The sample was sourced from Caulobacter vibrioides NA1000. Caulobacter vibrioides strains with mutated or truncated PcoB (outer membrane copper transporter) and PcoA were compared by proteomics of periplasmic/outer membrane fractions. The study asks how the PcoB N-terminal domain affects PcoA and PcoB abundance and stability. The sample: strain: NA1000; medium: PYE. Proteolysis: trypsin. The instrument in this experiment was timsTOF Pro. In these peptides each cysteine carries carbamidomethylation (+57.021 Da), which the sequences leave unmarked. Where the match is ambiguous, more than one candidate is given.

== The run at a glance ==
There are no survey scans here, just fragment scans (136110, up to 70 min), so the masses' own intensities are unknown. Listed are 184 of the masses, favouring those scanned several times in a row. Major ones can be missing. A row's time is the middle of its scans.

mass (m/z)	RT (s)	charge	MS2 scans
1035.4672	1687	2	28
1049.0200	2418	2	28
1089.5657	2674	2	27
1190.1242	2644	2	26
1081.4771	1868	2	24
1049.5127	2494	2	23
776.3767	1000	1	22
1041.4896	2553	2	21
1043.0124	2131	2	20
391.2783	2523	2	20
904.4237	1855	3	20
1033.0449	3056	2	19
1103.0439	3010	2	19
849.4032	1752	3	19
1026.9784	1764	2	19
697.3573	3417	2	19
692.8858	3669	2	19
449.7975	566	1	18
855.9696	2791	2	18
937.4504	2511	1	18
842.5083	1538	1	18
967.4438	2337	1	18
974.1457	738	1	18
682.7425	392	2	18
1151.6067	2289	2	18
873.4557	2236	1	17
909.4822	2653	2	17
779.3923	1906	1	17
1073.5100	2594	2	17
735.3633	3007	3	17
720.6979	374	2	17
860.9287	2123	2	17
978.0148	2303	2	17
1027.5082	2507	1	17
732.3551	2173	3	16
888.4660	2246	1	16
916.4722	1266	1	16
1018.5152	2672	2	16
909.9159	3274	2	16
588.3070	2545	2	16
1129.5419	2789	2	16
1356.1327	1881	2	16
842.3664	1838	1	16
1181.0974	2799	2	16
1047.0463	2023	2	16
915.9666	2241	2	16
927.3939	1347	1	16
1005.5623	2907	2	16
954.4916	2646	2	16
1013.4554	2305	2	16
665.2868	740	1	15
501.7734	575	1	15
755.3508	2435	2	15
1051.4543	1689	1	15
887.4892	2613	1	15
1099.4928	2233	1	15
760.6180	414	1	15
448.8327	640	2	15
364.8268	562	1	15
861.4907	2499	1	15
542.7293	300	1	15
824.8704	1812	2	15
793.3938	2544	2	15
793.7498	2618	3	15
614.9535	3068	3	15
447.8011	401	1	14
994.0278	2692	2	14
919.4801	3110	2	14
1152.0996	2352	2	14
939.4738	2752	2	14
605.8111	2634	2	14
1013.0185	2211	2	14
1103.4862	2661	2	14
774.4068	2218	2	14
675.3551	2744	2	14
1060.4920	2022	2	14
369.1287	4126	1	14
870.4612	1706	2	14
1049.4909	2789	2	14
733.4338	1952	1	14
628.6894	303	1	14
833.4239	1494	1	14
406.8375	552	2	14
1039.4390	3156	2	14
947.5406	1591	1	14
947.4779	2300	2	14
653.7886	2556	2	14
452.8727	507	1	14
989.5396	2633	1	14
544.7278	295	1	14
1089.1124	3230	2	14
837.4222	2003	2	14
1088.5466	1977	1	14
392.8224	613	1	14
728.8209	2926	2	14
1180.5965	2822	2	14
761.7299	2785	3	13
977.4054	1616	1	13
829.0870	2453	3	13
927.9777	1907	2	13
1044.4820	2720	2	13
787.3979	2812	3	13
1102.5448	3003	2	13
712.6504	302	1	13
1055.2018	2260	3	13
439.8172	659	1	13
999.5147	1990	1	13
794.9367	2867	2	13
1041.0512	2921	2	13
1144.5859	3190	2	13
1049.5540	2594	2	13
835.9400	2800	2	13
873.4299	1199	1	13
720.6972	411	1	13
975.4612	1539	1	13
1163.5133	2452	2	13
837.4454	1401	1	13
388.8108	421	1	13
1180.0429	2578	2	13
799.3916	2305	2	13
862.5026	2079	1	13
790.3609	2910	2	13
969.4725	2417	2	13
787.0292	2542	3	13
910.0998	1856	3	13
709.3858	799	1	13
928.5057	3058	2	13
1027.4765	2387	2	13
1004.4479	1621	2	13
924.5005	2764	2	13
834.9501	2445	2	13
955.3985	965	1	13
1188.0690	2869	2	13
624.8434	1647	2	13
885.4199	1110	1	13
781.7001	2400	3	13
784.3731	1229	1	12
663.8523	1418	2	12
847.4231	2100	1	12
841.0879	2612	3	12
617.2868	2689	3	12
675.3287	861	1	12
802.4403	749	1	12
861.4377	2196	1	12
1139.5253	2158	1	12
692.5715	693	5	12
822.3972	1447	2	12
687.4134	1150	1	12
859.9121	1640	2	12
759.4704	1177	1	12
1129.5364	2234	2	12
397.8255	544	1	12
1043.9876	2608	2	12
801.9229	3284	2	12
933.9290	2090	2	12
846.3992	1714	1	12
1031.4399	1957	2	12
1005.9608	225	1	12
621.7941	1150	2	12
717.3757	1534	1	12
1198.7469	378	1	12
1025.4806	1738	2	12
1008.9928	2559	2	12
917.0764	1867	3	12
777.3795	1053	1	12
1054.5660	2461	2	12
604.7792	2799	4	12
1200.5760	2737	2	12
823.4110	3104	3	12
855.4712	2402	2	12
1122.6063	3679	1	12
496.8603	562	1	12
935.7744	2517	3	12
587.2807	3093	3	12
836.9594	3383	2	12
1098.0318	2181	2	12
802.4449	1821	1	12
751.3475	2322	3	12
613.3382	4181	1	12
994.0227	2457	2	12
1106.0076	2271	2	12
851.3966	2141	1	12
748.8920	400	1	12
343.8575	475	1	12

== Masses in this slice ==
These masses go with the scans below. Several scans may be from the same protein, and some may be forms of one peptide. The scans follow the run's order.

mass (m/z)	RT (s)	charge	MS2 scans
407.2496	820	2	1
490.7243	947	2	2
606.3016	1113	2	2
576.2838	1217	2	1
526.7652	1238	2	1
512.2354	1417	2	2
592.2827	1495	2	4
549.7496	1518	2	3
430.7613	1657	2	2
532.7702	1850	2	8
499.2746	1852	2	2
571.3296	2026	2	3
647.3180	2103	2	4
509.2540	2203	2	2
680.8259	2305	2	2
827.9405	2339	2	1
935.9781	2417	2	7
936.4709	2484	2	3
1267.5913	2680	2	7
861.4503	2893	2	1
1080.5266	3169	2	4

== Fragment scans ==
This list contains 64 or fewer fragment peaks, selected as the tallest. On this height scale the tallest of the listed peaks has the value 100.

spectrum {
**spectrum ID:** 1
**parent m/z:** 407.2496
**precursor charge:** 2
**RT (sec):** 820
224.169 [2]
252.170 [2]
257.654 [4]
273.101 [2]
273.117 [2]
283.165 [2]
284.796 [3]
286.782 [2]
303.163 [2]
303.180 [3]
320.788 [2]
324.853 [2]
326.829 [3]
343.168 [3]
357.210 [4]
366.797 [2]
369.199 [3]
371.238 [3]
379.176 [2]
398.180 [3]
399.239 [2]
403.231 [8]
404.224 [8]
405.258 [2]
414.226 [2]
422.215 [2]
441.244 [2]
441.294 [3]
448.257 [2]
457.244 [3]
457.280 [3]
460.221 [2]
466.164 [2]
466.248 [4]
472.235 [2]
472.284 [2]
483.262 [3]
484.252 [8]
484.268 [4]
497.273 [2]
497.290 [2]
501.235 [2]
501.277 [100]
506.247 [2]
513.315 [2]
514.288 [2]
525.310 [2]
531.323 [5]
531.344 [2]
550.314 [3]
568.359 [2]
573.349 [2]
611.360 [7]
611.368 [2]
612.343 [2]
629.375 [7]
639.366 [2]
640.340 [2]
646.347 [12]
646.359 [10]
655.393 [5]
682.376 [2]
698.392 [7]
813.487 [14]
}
Suggested sequence: ALKPTGAR
Conf.: 0.98
Protein: 2,3-bisphosphoglycerate-dependent phosphoglycerate mutase (gpmA, B8GYN6)
What each peak is:
mz,ion
303.180,y3
404.224,y4
483.262,y5-H2O
484.252,y5-NH3
501.277,y5
611.360,y6-H2O
612.343,y6-NH3
629.375,y6

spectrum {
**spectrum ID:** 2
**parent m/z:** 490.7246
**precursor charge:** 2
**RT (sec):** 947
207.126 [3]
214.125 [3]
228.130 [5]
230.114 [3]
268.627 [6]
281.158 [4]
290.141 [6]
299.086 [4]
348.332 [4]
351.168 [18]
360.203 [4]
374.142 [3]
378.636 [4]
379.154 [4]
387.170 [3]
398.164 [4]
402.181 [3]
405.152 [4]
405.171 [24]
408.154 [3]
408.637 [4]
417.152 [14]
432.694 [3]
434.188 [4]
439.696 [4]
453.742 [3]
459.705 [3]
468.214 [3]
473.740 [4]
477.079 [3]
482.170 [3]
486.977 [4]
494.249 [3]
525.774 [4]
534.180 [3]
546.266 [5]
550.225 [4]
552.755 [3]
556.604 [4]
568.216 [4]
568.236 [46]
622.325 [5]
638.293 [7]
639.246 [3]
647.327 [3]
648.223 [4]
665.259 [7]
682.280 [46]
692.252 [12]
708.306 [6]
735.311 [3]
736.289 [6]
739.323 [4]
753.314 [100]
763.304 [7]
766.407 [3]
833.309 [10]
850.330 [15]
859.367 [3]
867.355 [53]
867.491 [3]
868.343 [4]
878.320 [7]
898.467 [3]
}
Suggested sequence: LNANYDRD
Conf.: 0.99
Protein: TonB-dependent receptor (CCNA_02048, A0A0H3C9P0)
What each peak is:
mz,ion
228.130,b2
281.158,b3-H2O
290.141,y2
387.170,y3-H2O
405.171,y3
434.188,y7++
550.225,y4-H2O
568.236,y4
665.259,y5-NH3
682.280,y5
735.311,y6-H2O
736.289,y6-NH3
753.314,y6
850.330,y7-NH3
867.355,y7

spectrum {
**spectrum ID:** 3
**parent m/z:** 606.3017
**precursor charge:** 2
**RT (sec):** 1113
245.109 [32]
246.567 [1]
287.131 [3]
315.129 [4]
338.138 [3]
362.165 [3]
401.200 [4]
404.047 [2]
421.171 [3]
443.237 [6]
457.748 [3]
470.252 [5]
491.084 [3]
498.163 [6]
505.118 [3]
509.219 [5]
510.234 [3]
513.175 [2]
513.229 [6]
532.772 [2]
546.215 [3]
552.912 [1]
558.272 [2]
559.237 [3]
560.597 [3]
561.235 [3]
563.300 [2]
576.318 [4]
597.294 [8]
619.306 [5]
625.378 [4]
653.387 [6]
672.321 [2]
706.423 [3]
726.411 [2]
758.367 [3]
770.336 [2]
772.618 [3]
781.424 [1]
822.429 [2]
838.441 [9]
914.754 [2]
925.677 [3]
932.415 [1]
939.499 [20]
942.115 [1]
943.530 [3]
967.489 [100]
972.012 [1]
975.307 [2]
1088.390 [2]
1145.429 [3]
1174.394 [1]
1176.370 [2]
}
Suggested sequence: AGGTRPLAGGEPE
Conf.: 0.99
Protein: Acyl-CoA thioesterase II (CCNA_02557, A0A0H3CCF3)
What each peak is:
mz,ion
245.109,y2
287.131,b4
315.129,internal-AGGE
443.237,b5
532.772,b12++
559.237,y6
597.294,p-H2O++
672.321,y7
781.424,b9
838.441,b10
967.489,b11

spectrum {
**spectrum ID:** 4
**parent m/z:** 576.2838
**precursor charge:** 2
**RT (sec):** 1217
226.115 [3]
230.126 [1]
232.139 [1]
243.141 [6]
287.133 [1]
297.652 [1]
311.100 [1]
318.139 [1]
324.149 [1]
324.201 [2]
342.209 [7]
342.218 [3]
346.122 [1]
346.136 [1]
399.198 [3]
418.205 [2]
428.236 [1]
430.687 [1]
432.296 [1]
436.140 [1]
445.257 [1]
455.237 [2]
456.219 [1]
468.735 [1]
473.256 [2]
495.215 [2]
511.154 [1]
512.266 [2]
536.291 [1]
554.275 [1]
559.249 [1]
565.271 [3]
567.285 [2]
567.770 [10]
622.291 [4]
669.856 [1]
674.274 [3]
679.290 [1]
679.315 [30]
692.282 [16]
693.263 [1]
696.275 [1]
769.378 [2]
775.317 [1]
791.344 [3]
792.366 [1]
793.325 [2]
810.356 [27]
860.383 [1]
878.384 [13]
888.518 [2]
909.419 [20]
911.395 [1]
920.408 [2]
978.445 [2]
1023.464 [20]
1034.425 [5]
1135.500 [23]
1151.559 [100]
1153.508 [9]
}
Suggested sequence: KNVMGGFNER
Conf.: 0.99
Protein: TonB-dependent receptor (CCNA_02048, A0A0H3C9P0)
What each peak is:
mz,ion
226.115,b2-NH3
243.141,b2
287.133,y2-NH3
324.201,b3-H2O
342.209,b3
418.205,y3
445.257,a4
455.237,b4-H2O
456.219,b4-NH3
473.256,b4
512.266,b5-H2O
565.271,y4
567.285,p-H2O++
567.770,p-NH3++
622.291,y5
679.315,y6
793.325,y7-NH3
810.356,y7
909.419,y8
1023.464,y9
1151.559,p

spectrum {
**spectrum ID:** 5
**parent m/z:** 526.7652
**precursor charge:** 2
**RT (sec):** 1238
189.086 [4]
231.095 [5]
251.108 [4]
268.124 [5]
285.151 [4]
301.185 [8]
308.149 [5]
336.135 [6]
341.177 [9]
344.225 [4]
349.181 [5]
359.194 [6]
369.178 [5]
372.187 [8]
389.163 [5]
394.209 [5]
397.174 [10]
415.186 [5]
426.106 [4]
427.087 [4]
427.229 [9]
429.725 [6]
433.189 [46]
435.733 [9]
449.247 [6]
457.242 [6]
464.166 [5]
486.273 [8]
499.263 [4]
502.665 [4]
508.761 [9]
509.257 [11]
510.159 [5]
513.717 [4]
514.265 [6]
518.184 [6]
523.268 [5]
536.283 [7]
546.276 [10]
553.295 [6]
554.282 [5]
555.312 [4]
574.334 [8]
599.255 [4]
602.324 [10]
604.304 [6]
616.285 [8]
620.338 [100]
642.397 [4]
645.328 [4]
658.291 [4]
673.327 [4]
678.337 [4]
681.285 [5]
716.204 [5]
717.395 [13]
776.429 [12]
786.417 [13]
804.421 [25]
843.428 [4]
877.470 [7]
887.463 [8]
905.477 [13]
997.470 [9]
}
Suggested sequence: YKGASLPSTE
Conf.: 0.99
Protein: 2,3-bisphosphoglycerate-dependent phosphoglycerate mutase (gpmA, B8GYN6)
What each peak is:
mz,ion
189.086,internal-ST
231.095,y2-H2O
336.135,y3
349.181,b3
359.194,b7++
394.209,b8-NH3++
415.186,y4-H2O
433.189,y4
546.276,y5
602.324,b6-H2O
620.338,b6
717.395,b7
776.429,a8
786.417,b8-H2O
804.421,b8
877.470,a9
887.463,b9-H2O
905.477,b9

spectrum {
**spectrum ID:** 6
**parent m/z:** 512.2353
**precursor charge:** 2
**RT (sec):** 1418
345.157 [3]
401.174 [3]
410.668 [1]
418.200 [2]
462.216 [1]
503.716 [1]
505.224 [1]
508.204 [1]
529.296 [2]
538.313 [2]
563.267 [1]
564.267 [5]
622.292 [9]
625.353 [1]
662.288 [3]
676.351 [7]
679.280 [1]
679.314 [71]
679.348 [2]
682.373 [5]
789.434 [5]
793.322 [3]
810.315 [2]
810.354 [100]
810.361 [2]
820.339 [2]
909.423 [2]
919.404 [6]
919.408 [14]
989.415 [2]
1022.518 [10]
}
Against scan 4, this peptide measures about 128.10 Da lighter. The peaks in common include scan 4's y3, y5, y6, y7 and y8. Moved by the same mass: that scan's b4 to 345.157 (b3 here).
Suggested sequence: NVMGGFNER
Conf.: 0.99
Protein: TonB-dependent receptor (CCNA_02048, A0A0H3C9P0)
What each peak is:
mz,ion
345.157,b3
401.174,y3-NH3
418.200,y3
622.292,y5
662.288,y6-NH3
679.314,y6
793.322,y7-NH3
810.354,y7
909.423,y8

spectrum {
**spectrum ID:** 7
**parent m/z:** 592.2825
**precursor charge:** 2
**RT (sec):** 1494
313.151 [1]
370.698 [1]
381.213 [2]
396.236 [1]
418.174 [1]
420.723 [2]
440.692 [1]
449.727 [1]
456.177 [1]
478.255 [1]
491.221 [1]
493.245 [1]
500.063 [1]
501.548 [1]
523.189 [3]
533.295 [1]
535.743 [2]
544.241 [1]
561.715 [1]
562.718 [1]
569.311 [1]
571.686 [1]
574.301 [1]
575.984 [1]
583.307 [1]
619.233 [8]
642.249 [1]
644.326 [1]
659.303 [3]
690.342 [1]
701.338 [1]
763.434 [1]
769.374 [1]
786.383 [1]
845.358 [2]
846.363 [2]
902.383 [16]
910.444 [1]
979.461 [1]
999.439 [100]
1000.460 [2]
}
Suggested sequence: LAPGGEYDFSK
Conf.: 0.99
Protein: 2,3-bisphosphoglycerate-dependent phosphoglycerate mutase (gpmA, B8GYN6)
What each peak is:
mz,ion
381.213,y3
491.221,y9-H2O++
535.743,y10++
619.233,internal-PGGEYD
659.303,y5
845.358,y7
902.383,y8
999.439,y9

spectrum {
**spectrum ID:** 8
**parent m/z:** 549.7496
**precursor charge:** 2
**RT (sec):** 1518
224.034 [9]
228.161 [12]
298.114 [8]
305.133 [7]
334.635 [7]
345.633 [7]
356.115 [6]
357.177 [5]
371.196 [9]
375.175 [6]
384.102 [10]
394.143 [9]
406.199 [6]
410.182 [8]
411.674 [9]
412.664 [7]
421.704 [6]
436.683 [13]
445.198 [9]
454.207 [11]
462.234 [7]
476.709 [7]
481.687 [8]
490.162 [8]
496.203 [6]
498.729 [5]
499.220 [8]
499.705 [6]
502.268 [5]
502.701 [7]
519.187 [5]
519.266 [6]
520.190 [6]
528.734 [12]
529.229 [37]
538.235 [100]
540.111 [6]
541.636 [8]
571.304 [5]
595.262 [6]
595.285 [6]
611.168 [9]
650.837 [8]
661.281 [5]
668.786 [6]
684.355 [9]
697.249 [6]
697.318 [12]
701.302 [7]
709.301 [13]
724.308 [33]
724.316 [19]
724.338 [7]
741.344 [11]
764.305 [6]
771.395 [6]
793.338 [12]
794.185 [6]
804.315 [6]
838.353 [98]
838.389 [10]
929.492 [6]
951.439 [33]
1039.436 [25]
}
Suggested sequence: HGQSQWNLE
Conf.: 0.95
Protein: 2,3-bisphosphoglycerate-dependent phosphoglycerate mutase (gpmA, B8GYN6)
What each peak is:
mz,ion
305.133,b3-H2O
357.177,y3-H2O
410.182,b4
538.235,b5
724.316,b6
838.353,b7
951.439,b8

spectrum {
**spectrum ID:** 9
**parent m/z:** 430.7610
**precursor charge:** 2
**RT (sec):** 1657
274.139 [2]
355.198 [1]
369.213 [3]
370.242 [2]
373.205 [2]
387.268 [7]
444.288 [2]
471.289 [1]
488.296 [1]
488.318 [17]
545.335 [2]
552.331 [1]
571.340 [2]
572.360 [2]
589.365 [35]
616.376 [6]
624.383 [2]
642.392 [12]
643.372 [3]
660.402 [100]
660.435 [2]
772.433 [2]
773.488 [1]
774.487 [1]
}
Suggested sequence: SLATTLVR
Conf.: 0.99
Protein: 2,3-bisphosphoglycerate-dependent phosphoglycerate mutase (gpmA, B8GYN6)
What each peak is:
mz,ion
274.139,internal-ATT
355.198,b4-H2O
370.242,y3-NH3
373.205,b4
387.268,y3
471.289,y4-NH3
488.318,y4
589.365,y5
642.392,y6-H2O
643.372,y6-NH3
660.402,y6
773.488,y7

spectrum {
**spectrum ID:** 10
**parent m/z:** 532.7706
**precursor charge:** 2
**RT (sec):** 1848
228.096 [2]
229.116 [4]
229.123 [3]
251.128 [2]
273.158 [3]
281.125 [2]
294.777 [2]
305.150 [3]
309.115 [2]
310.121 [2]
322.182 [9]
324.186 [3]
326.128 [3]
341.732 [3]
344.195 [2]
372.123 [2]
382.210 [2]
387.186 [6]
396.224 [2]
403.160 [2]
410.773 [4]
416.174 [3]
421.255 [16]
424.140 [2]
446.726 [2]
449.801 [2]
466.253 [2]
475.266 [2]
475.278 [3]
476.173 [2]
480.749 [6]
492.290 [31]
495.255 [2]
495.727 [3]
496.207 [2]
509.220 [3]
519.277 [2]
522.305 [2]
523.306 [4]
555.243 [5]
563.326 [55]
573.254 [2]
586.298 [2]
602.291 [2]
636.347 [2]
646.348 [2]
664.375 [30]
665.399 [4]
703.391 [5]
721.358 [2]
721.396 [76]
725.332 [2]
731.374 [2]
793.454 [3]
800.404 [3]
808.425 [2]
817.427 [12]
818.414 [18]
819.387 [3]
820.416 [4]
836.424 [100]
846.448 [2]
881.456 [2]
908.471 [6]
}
Suggested sequence: DLDGTAAVFR
Conf.: 0.99
Protein: TonB-dependent receptor (CCNA_02048, A0A0H3C9P0)
What each peak is:
mz,ion
229.116,b2
322.182,y2
326.128,b3-H2O
387.186,internal-LDGT
421.255,y3
466.253,y9-H2O++
492.290,y4
555.243,b6-H2O
563.326,y5
573.254,b6
664.375,y6
703.391,y7-H2O
721.396,y7
818.414,y8-H2O
819.387,y8-NH3
836.424,y8

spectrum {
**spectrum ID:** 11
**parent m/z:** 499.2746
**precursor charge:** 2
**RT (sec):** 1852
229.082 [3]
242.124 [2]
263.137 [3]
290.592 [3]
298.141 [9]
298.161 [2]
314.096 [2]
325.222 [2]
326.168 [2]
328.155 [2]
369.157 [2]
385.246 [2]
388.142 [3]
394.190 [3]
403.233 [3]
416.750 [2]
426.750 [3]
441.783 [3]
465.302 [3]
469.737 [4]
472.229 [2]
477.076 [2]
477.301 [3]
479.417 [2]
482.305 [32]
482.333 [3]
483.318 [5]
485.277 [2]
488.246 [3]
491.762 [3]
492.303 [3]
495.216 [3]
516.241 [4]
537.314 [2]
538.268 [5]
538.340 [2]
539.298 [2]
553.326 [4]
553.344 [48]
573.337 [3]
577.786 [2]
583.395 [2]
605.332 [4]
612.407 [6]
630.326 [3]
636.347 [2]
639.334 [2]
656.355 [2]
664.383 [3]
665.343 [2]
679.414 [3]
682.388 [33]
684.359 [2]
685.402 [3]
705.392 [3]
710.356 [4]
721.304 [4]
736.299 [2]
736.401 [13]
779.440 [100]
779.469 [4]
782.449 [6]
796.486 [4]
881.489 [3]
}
Suggested sequence: AFPEAPPLR
Conf.: 0.99
Protein: Acyl-CoA thioesterase II (CCNA_02557, A0A0H3CCF3)
What each peak is:
mz,ion
298.141,internal-PEA
298.161,b3-H2O
482.305,y4
488.246,a5
516.241,b5
553.344,y5
605.332,internal-PEAPPL
664.383,y6-H2O
682.388,y6
710.356,b7
779.440,y7

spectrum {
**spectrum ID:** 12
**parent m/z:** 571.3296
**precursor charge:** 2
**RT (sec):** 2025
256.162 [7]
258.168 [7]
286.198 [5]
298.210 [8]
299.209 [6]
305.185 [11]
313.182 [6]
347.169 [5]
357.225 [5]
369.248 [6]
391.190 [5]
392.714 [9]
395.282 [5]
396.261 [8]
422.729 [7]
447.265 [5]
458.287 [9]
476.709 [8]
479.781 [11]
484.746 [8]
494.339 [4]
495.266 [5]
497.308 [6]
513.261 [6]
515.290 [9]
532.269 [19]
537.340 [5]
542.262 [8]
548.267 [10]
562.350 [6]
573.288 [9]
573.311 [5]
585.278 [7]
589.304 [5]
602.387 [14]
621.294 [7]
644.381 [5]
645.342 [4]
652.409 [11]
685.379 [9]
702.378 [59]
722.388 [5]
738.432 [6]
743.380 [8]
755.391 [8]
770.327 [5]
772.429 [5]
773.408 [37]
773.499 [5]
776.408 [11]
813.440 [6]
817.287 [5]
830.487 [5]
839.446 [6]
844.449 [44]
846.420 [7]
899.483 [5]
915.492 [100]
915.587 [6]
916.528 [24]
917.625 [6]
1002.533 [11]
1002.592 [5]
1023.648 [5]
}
Suggested sequence: LIAAAGIEIDR
Conf.: 0.99
Protein: 2,3-bisphosphoglycerate-dependent phosphoglycerate mutase (gpmA, B8GYN6)
What each peak is:
mz,ion
298.210,b3
369.248,b4
422.729,y8++
497.308,b6
532.269,y4
702.378,y6
755.391,y7-H2O
773.408,y7
844.449,y8
915.492,y9

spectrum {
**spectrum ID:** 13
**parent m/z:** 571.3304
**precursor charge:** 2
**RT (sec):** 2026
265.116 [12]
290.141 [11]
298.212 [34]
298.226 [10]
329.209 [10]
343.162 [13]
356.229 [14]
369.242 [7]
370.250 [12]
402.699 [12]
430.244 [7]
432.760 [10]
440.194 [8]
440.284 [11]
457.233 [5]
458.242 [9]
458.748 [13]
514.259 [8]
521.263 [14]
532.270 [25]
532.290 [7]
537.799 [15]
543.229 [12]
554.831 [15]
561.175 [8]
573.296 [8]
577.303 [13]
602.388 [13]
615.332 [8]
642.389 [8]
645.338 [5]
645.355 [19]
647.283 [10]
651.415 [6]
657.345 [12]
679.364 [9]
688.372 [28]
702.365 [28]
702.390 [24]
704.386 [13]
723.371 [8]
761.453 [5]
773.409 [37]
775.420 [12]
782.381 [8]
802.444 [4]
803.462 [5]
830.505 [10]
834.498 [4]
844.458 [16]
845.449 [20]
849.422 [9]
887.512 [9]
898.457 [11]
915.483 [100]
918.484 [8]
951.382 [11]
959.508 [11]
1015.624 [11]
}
The same precursor as scan 12 and at about the same time. Shared peaks include that scan's b3, b4, y4, y6, y7, y8 and y9.
Suggested sequence: LIAAAGIEIDR
Conf.: 0.99
Protein: 2,3-bisphosphoglycerate-dependent phosphoglycerate mutase (gpmA, B8GYN6)
What each peak is:
mz,ion
290.141,y2
298.212,b3
369.242,b4
440.284,b5
458.242,y9++
514.259,y4-H2O
532.270,y4
645.355,y5
702.365,y6
773.409,y7
834.498,b9-H2O
844.458,y8
898.457,y9-NH3
915.483,y9

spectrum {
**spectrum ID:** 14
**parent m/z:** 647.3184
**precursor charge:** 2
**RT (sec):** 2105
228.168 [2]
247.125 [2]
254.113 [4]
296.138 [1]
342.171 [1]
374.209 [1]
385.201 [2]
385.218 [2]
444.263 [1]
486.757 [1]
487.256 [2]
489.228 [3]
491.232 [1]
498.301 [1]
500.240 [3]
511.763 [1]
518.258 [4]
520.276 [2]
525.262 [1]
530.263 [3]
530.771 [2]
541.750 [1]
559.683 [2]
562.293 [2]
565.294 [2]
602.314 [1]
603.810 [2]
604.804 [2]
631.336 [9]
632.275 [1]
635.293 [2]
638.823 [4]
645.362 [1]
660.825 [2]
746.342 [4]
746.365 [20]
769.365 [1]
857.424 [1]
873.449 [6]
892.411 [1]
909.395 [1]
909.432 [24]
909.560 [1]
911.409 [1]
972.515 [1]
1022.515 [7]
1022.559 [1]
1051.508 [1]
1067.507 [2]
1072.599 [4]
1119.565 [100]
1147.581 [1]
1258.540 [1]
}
Suggested sequence: SSPLYDLDRVE
Conf.: 0.99
Protein: TonB-dependent receptor (CCNA_02048, A0A0H3C9P0)
What each peak is:
mz,ion
247.125,y2
254.113,b3-H2O
374.209,internal-PLY
385.201,b4
385.218,y3-H2O
500.240,y4-H2O
511.763,y8++
518.258,y4
530.263,b5-H2O
602.314,internal-PLYDL
603.810,y10++
631.336,y5
746.365,y6
892.411,y7-NH3
909.432,y7
1022.515,y8
1119.565,y9

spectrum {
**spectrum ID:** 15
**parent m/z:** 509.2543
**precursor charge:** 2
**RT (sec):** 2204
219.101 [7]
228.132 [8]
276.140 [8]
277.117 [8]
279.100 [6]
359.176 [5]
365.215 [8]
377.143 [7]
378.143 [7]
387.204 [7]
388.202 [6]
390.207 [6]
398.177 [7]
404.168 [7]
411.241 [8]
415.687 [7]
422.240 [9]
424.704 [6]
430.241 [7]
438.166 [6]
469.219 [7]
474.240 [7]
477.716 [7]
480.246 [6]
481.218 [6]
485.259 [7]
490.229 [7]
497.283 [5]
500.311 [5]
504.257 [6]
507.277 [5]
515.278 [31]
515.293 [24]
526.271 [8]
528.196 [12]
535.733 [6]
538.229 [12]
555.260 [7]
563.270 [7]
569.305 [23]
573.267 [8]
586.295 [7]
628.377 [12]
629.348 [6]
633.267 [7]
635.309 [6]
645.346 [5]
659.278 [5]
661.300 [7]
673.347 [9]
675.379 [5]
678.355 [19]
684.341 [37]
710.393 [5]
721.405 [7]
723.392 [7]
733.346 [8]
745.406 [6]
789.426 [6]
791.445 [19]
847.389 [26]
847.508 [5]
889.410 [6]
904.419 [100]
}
Suggested sequence: IGYDFGFAK
Conf.: 0.99
Protein: TonB-dependent receptor (CCNA_02048, A0A0H3C9P0)
What each peak is:
mz,ion
365.215,y3
415.687,y7-NH3++
422.240,y4
569.305,y5
684.341,y6
847.389,y7
904.419,y8

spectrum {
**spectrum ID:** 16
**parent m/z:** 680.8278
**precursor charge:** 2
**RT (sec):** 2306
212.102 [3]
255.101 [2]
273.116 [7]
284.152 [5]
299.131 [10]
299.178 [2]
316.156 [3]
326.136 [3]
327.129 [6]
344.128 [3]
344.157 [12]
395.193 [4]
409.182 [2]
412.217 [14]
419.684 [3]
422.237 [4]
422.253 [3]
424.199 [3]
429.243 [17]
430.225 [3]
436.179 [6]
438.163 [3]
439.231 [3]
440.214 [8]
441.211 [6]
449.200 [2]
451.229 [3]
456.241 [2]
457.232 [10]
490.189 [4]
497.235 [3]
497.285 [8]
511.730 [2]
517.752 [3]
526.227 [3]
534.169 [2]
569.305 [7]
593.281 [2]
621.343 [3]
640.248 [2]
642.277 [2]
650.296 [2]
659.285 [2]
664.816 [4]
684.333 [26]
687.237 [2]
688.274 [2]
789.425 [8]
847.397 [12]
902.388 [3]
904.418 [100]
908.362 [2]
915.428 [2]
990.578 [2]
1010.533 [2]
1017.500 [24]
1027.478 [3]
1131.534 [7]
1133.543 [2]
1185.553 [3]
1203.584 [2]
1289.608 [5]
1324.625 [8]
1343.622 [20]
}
Against scan 15, this peptide measures about 343.15 Da heavier. Recurring here: that scan's y4, y5, y6, y7 and y8.
Suggested sequence: ASANIGYDFGFAK
Conf.: 0.99
Protein: TonB-dependent receptor (CCNA_02048, A0A0H3C9P0)
What each peak is:
mz,ion
212.102,b3-H2O
273.116,internal-SAN
327.129,b4-NH3
344.157,b4
422.237,y4
424.199,y7++
429.243,a5
439.231,b5-H2O
440.214,b5-NH3
449.200,internal-IGYD
457.232,b5
497.235,b6-NH3
569.305,y5
593.281,y11-NH3++
684.333,y6
847.397,y7
904.418,y8
1017.500,y9
1131.534,y10
1185.553,y11-NH3
1289.608,y12

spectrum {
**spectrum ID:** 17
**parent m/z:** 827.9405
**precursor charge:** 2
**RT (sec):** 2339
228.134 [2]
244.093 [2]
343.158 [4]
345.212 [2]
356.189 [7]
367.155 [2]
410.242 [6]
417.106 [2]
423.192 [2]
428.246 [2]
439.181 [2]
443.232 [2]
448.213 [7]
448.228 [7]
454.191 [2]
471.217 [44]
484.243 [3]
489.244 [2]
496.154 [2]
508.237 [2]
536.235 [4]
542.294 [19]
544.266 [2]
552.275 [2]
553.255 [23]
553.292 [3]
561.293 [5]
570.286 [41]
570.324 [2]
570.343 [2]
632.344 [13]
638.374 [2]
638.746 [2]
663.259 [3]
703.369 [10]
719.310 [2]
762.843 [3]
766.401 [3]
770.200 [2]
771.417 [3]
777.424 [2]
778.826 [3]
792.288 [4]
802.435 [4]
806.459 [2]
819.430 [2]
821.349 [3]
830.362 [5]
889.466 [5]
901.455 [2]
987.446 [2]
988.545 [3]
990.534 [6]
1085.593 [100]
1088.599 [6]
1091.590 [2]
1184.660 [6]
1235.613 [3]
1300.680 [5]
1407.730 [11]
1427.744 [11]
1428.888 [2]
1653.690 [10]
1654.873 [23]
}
Suggested sequence: NLQDVPVSVAAISGER
Conf.: 0.99
Protein: TonB-dependent receptor (CCNA_02048, A0A0H3C9P0)
What each peak is:
mz,ion
228.134,b2
244.093,internal-QD
343.158,internal-QDV
356.189,b3
448.213,y4
454.191,b4-NH3
471.217,b4
542.294,a5
544.266,y5-NH3
552.275,b5-H2O
553.255,b5-NH3
561.293,y5
570.286,b5
632.344,y6
703.369,y7
766.401,b7
802.435,y8
819.430,p-NH3++
889.466,y9
988.545,y10
1085.593,y11
1184.660,y12
1427.744,y14
1654.873,p

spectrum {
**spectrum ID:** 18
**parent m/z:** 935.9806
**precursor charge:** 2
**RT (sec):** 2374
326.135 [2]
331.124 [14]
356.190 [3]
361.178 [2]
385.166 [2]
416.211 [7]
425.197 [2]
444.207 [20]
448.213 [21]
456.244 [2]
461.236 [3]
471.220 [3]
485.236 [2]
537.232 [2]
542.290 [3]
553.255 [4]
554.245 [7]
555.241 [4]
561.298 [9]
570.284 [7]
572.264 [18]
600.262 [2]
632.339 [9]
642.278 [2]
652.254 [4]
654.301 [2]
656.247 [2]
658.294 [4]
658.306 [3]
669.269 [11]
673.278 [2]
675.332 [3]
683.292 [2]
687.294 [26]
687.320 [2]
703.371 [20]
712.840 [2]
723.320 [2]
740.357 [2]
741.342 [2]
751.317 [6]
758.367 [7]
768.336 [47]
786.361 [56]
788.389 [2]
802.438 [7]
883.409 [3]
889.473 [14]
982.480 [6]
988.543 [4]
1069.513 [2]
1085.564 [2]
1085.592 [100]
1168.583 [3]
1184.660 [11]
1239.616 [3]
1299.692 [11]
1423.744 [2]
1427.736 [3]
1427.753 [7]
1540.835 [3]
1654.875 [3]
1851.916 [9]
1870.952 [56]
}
Compared with scan 17, this peptide measures about 216.08 Da heavier. Shared peaks include scan 17's y6, y7, y8, y9, y10, y11, y12 and y14. Moved by the same mass: scan 17's b2 to 444.207 (b4 here), b3 to 572.264 (b5 here), b4 to 687.294 (b6 here), b5 to 786.361 (b7 here), b7 to 982.480 (b9 here).
Suggested sequence: SENLQDVPVSVAAISGER
Conf.: 0.99
Protein: TonB-dependent receptor (CCNA_02048, A0A0H3C9P0)
What each peak is:
mz,ion
331.124,b3
356.190,internal-NLQ
361.178,y3
416.211,a4
444.207,b4
448.213,y4
456.244,internal-LQDV
471.220,internal-NLQD
485.236,internal-ENLQ
555.241,b5-NH3
561.298,y5
572.264,b5
632.339,y6
687.294,b6
703.371,y7
758.367,a7
786.361,b7
802.438,y8
883.409,b8
889.473,y9
982.480,b9
988.543,y10
1069.513,b10
1085.592,y11
1168.583,b11
1184.660,y12
1239.616,b12
1299.692,y13
1423.744,b14
1427.753,y14
1540.835,y15
1654.875,y16
1870.952,p

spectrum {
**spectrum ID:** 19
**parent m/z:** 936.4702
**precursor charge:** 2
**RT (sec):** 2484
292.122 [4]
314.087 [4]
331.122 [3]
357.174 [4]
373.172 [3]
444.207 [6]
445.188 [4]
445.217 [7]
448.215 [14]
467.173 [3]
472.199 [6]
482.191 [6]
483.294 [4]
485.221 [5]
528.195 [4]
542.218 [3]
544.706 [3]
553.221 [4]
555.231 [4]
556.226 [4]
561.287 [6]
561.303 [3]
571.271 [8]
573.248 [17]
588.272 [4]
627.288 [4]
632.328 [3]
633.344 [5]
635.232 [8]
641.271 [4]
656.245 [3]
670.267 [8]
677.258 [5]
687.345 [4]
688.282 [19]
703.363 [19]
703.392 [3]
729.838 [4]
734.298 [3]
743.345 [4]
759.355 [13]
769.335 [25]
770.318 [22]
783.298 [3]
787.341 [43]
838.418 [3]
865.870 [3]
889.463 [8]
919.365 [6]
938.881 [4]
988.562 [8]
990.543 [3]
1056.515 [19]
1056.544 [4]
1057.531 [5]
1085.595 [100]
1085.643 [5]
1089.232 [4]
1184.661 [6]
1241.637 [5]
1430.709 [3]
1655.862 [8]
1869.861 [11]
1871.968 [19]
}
Against scan 18, this peptide measures about 0.98 Da heavier. Shared peaks include that scan's b4, y4, y5, y6, y7, y9, y11 and y12. Moved by the same mass: scan 18's b5 to 573.248, b6 to 688.282, b7 to 787.341, y16 to 1655.862.
Suggested sequence: SENLQ[+0.9840]DVPVSVAAISGER
Conf.: 0.95
Protein: TonB-dependent receptor (CCNA_02048, A0A0H3C9P0)
What each peak is:
mz,ion
331.122,b3
357.174,internal-ENL
444.207,b4
448.215,y4
472.199,internal-NLQ[+0.9840]D
555.231,b5-H2O
556.226,b5-NH3
561.303,y5
573.248,b5
632.328,y6
670.267,b6-H2O
688.282,b6
703.363,y7
769.335,b7-H2O
770.318,b7-NH3
787.341,b7
889.463,y9
1085.595,y11
1184.661,y12
1655.862,y16

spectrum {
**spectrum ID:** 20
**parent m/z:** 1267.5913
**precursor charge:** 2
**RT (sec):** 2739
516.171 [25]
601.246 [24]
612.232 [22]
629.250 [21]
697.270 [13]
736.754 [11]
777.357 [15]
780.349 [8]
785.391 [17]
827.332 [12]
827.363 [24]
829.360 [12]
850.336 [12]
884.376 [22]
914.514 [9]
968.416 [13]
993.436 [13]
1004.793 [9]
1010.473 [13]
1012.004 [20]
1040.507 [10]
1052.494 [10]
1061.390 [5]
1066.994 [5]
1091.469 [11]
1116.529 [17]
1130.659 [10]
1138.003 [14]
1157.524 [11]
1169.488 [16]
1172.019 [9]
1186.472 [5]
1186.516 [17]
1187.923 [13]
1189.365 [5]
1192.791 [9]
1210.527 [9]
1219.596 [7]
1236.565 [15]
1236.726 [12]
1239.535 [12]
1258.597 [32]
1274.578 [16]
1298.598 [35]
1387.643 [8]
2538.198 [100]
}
Suggested sequence: unknown

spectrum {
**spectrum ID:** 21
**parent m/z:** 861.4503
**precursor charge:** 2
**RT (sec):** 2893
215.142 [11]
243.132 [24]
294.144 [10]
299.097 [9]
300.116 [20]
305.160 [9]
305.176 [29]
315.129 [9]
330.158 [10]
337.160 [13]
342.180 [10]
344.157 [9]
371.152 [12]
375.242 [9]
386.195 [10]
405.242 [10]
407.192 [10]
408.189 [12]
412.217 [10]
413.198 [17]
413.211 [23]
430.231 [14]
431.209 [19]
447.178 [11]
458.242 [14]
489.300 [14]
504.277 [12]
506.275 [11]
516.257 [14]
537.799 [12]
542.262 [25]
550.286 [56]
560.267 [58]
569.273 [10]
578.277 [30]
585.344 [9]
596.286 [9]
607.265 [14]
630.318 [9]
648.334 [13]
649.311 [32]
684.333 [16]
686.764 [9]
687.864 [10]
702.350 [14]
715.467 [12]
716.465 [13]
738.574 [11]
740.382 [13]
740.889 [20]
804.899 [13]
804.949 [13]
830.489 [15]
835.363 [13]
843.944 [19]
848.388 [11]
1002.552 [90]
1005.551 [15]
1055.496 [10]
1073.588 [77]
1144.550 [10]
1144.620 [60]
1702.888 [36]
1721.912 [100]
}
Suggested sequence: LQ[+0.9840]STFAAGDDILALSAK
Conf.: 0.99
Protein: TonB-dependent receptor (CCNA_02048, A0A0H3C9P0)
What each peak is:
mz,ion
215.142,a2
243.132,b2
305.176,y3
315.129,internal-AAGD
330.158,b3
407.192,internal-STFA
413.198,b4-H2O
431.209,b4
489.300,y5
550.286,a5
560.267,b5-H2O
578.277,b5
649.311,b6
687.864,y14-H2O++
702.350,b7-H2O
715.467,y7
740.382,y15++
740.889,y15++ isotope
804.899,y16++
830.489,y8
1002.552,y10
1073.588,y11
1144.620,y12

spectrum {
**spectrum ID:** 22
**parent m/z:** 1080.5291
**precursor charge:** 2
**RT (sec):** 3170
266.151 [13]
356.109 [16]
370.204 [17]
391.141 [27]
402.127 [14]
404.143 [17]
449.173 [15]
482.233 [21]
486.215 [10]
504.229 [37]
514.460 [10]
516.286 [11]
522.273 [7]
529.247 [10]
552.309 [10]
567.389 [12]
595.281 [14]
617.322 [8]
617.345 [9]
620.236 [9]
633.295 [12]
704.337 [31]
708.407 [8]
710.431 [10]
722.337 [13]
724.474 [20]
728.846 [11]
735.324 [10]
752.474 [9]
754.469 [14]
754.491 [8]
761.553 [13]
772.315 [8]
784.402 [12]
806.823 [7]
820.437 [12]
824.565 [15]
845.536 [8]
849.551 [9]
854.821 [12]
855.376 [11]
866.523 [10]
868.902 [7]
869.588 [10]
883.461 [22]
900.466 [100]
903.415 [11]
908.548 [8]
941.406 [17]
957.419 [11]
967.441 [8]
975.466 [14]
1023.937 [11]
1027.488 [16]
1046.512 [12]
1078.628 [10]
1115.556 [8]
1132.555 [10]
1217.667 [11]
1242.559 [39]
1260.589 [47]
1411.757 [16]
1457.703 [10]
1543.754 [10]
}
Suggested sequence: GLGNADFDLAASQPVSIIQDE
Conf.: 0.90
Protein: TonB-dependent receptor (CCNA_02048, A0A0H3C9P0)
What each peak is:
mz,ion
391.141,y3
486.215,y4-H2O
504.229,y4
617.322,y5
704.337,y6
772.315,b8-H2O
900.466,y8
903.415,b9
957.419,b10-NH3
1027.488,b11-H2O
1115.556,y10
1242.559,b13-H2O
1260.589,b13
1543.754,b16

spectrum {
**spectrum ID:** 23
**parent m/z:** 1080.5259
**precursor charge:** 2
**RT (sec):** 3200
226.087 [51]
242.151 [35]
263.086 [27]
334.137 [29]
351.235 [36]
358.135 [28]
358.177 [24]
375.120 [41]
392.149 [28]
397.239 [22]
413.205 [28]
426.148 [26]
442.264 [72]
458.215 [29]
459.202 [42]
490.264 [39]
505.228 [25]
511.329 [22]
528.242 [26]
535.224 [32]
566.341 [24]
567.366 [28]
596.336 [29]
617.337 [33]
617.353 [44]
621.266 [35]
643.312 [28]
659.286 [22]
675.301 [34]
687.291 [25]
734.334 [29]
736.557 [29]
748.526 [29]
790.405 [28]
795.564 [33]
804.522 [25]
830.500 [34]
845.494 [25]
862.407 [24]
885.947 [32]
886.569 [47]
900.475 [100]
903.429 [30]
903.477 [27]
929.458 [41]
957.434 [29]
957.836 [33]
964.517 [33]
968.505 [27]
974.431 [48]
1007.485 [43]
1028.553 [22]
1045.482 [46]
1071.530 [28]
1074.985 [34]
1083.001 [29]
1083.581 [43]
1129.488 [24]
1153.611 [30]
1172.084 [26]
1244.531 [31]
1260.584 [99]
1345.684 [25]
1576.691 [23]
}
The same precursor as scan 22. Recurring here: scan 22's b9, b13 and y8.
Suggested sequence: GLGNADFDLAASQPVSIIQDE
Conf.: 0.65
Protein: TonB-dependent receptor (CCNA_02048, A0A0H3C9P0), if the peptide is right
What each peak is:
mz,ion
263.086,y2
528.242,b6
675.301,b7
900.475,y8
903.429,b9
957.434,b10-NH3
1045.482,b11
1071.530,p-H2O++
1260.584,b13

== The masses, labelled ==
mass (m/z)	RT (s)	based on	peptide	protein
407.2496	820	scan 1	ALKPTGAR	gpmA
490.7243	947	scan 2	LNANYDRD	TonB-dependent receptor (A0A0H3C9P0)
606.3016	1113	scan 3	AGGTRPLAGGEPE	Acyl-CoA thioesterase II (A0A0H3CCF3)
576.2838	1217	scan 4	KNVMGGFNER	TonB-dependent receptor (A0A0H3C9P0)
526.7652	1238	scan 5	YKGASLPSTE	gpmA
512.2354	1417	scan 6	NVMGGFNER	TonB-dependent receptor (A0A0H3C9P0)
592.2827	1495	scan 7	LAPGGEYDFSK	gpmA
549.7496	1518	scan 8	HGQSQWNLE	gpmA
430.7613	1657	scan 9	SLATTLVR	gpmA
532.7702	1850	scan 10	DLDGTAAVFR	TonB-dependent receptor (A0A0H3C9P0)
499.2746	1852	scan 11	AFPEAPPLR	Acyl-CoA thioesterase II (A0A0H3CCF3)
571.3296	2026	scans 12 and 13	LIAAAGIEIDR	gpmA
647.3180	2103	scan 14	SSPLYDLDRVE	TonB-dependent receptor (A0A0H3C9P0)
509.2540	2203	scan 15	IGYDFGFAK	TonB-dependent receptor (A0A0H3C9P0)
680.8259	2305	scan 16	ASANIGYDFGFAK	TonB-dependent receptor (A0A0H3C9P0)
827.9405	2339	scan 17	NLQDVPVSVAAISGER	TonB-dependent receptor (A0A0H3C9P0)
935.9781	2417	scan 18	SENLQDVPVSVAAISGER	TonB-dependent receptor (A0A0H3C9P0)
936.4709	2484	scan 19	SENLQ[+0.9840]DVPVSVAAISGER	TonB-dependent receptor (A0A0H3C9P0)
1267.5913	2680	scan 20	not assigned	-
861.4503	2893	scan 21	LQ[+0.9840]STFAAGDDILALSAK	TonB-dependent receptor (A0A0H3C9P0)
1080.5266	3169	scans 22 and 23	GLGNADFDLAASQPVSIIQDE	TonB-dependent receptor (A0A0H3C9P0)

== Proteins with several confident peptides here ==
- Scans 1, 5, 7, 8, 9, 12 and 13: 6 peptides of 2,3-bisphosphoglycerate-dependent phosphoglycerate mutase (gpmA, B8GYN6). These scans cover residues 9-17, 42-52, 124-134, 138-155 and 216-223 of its 237 residues.
- Scans 2, 4, 6, 10, 14, 15, 16, 17, 18, 19, 21 and 22: 11 peptides of TonB-dependent receptor (CCNA_02048, A0A0H3C9P0). These scans cover residues 49-83, 104-124, 134-144, 226-235, 259-268, 279-286 and 305-317 of its 726 residues. Scan 23 may belong here too.
- Scans 3 and 11: 2 peptides of Acyl-CoA thioesterase II (CCNA_02557, A0A0H3CCF3). These scans cover residues 48-56 and 151-163 of its 262 residues.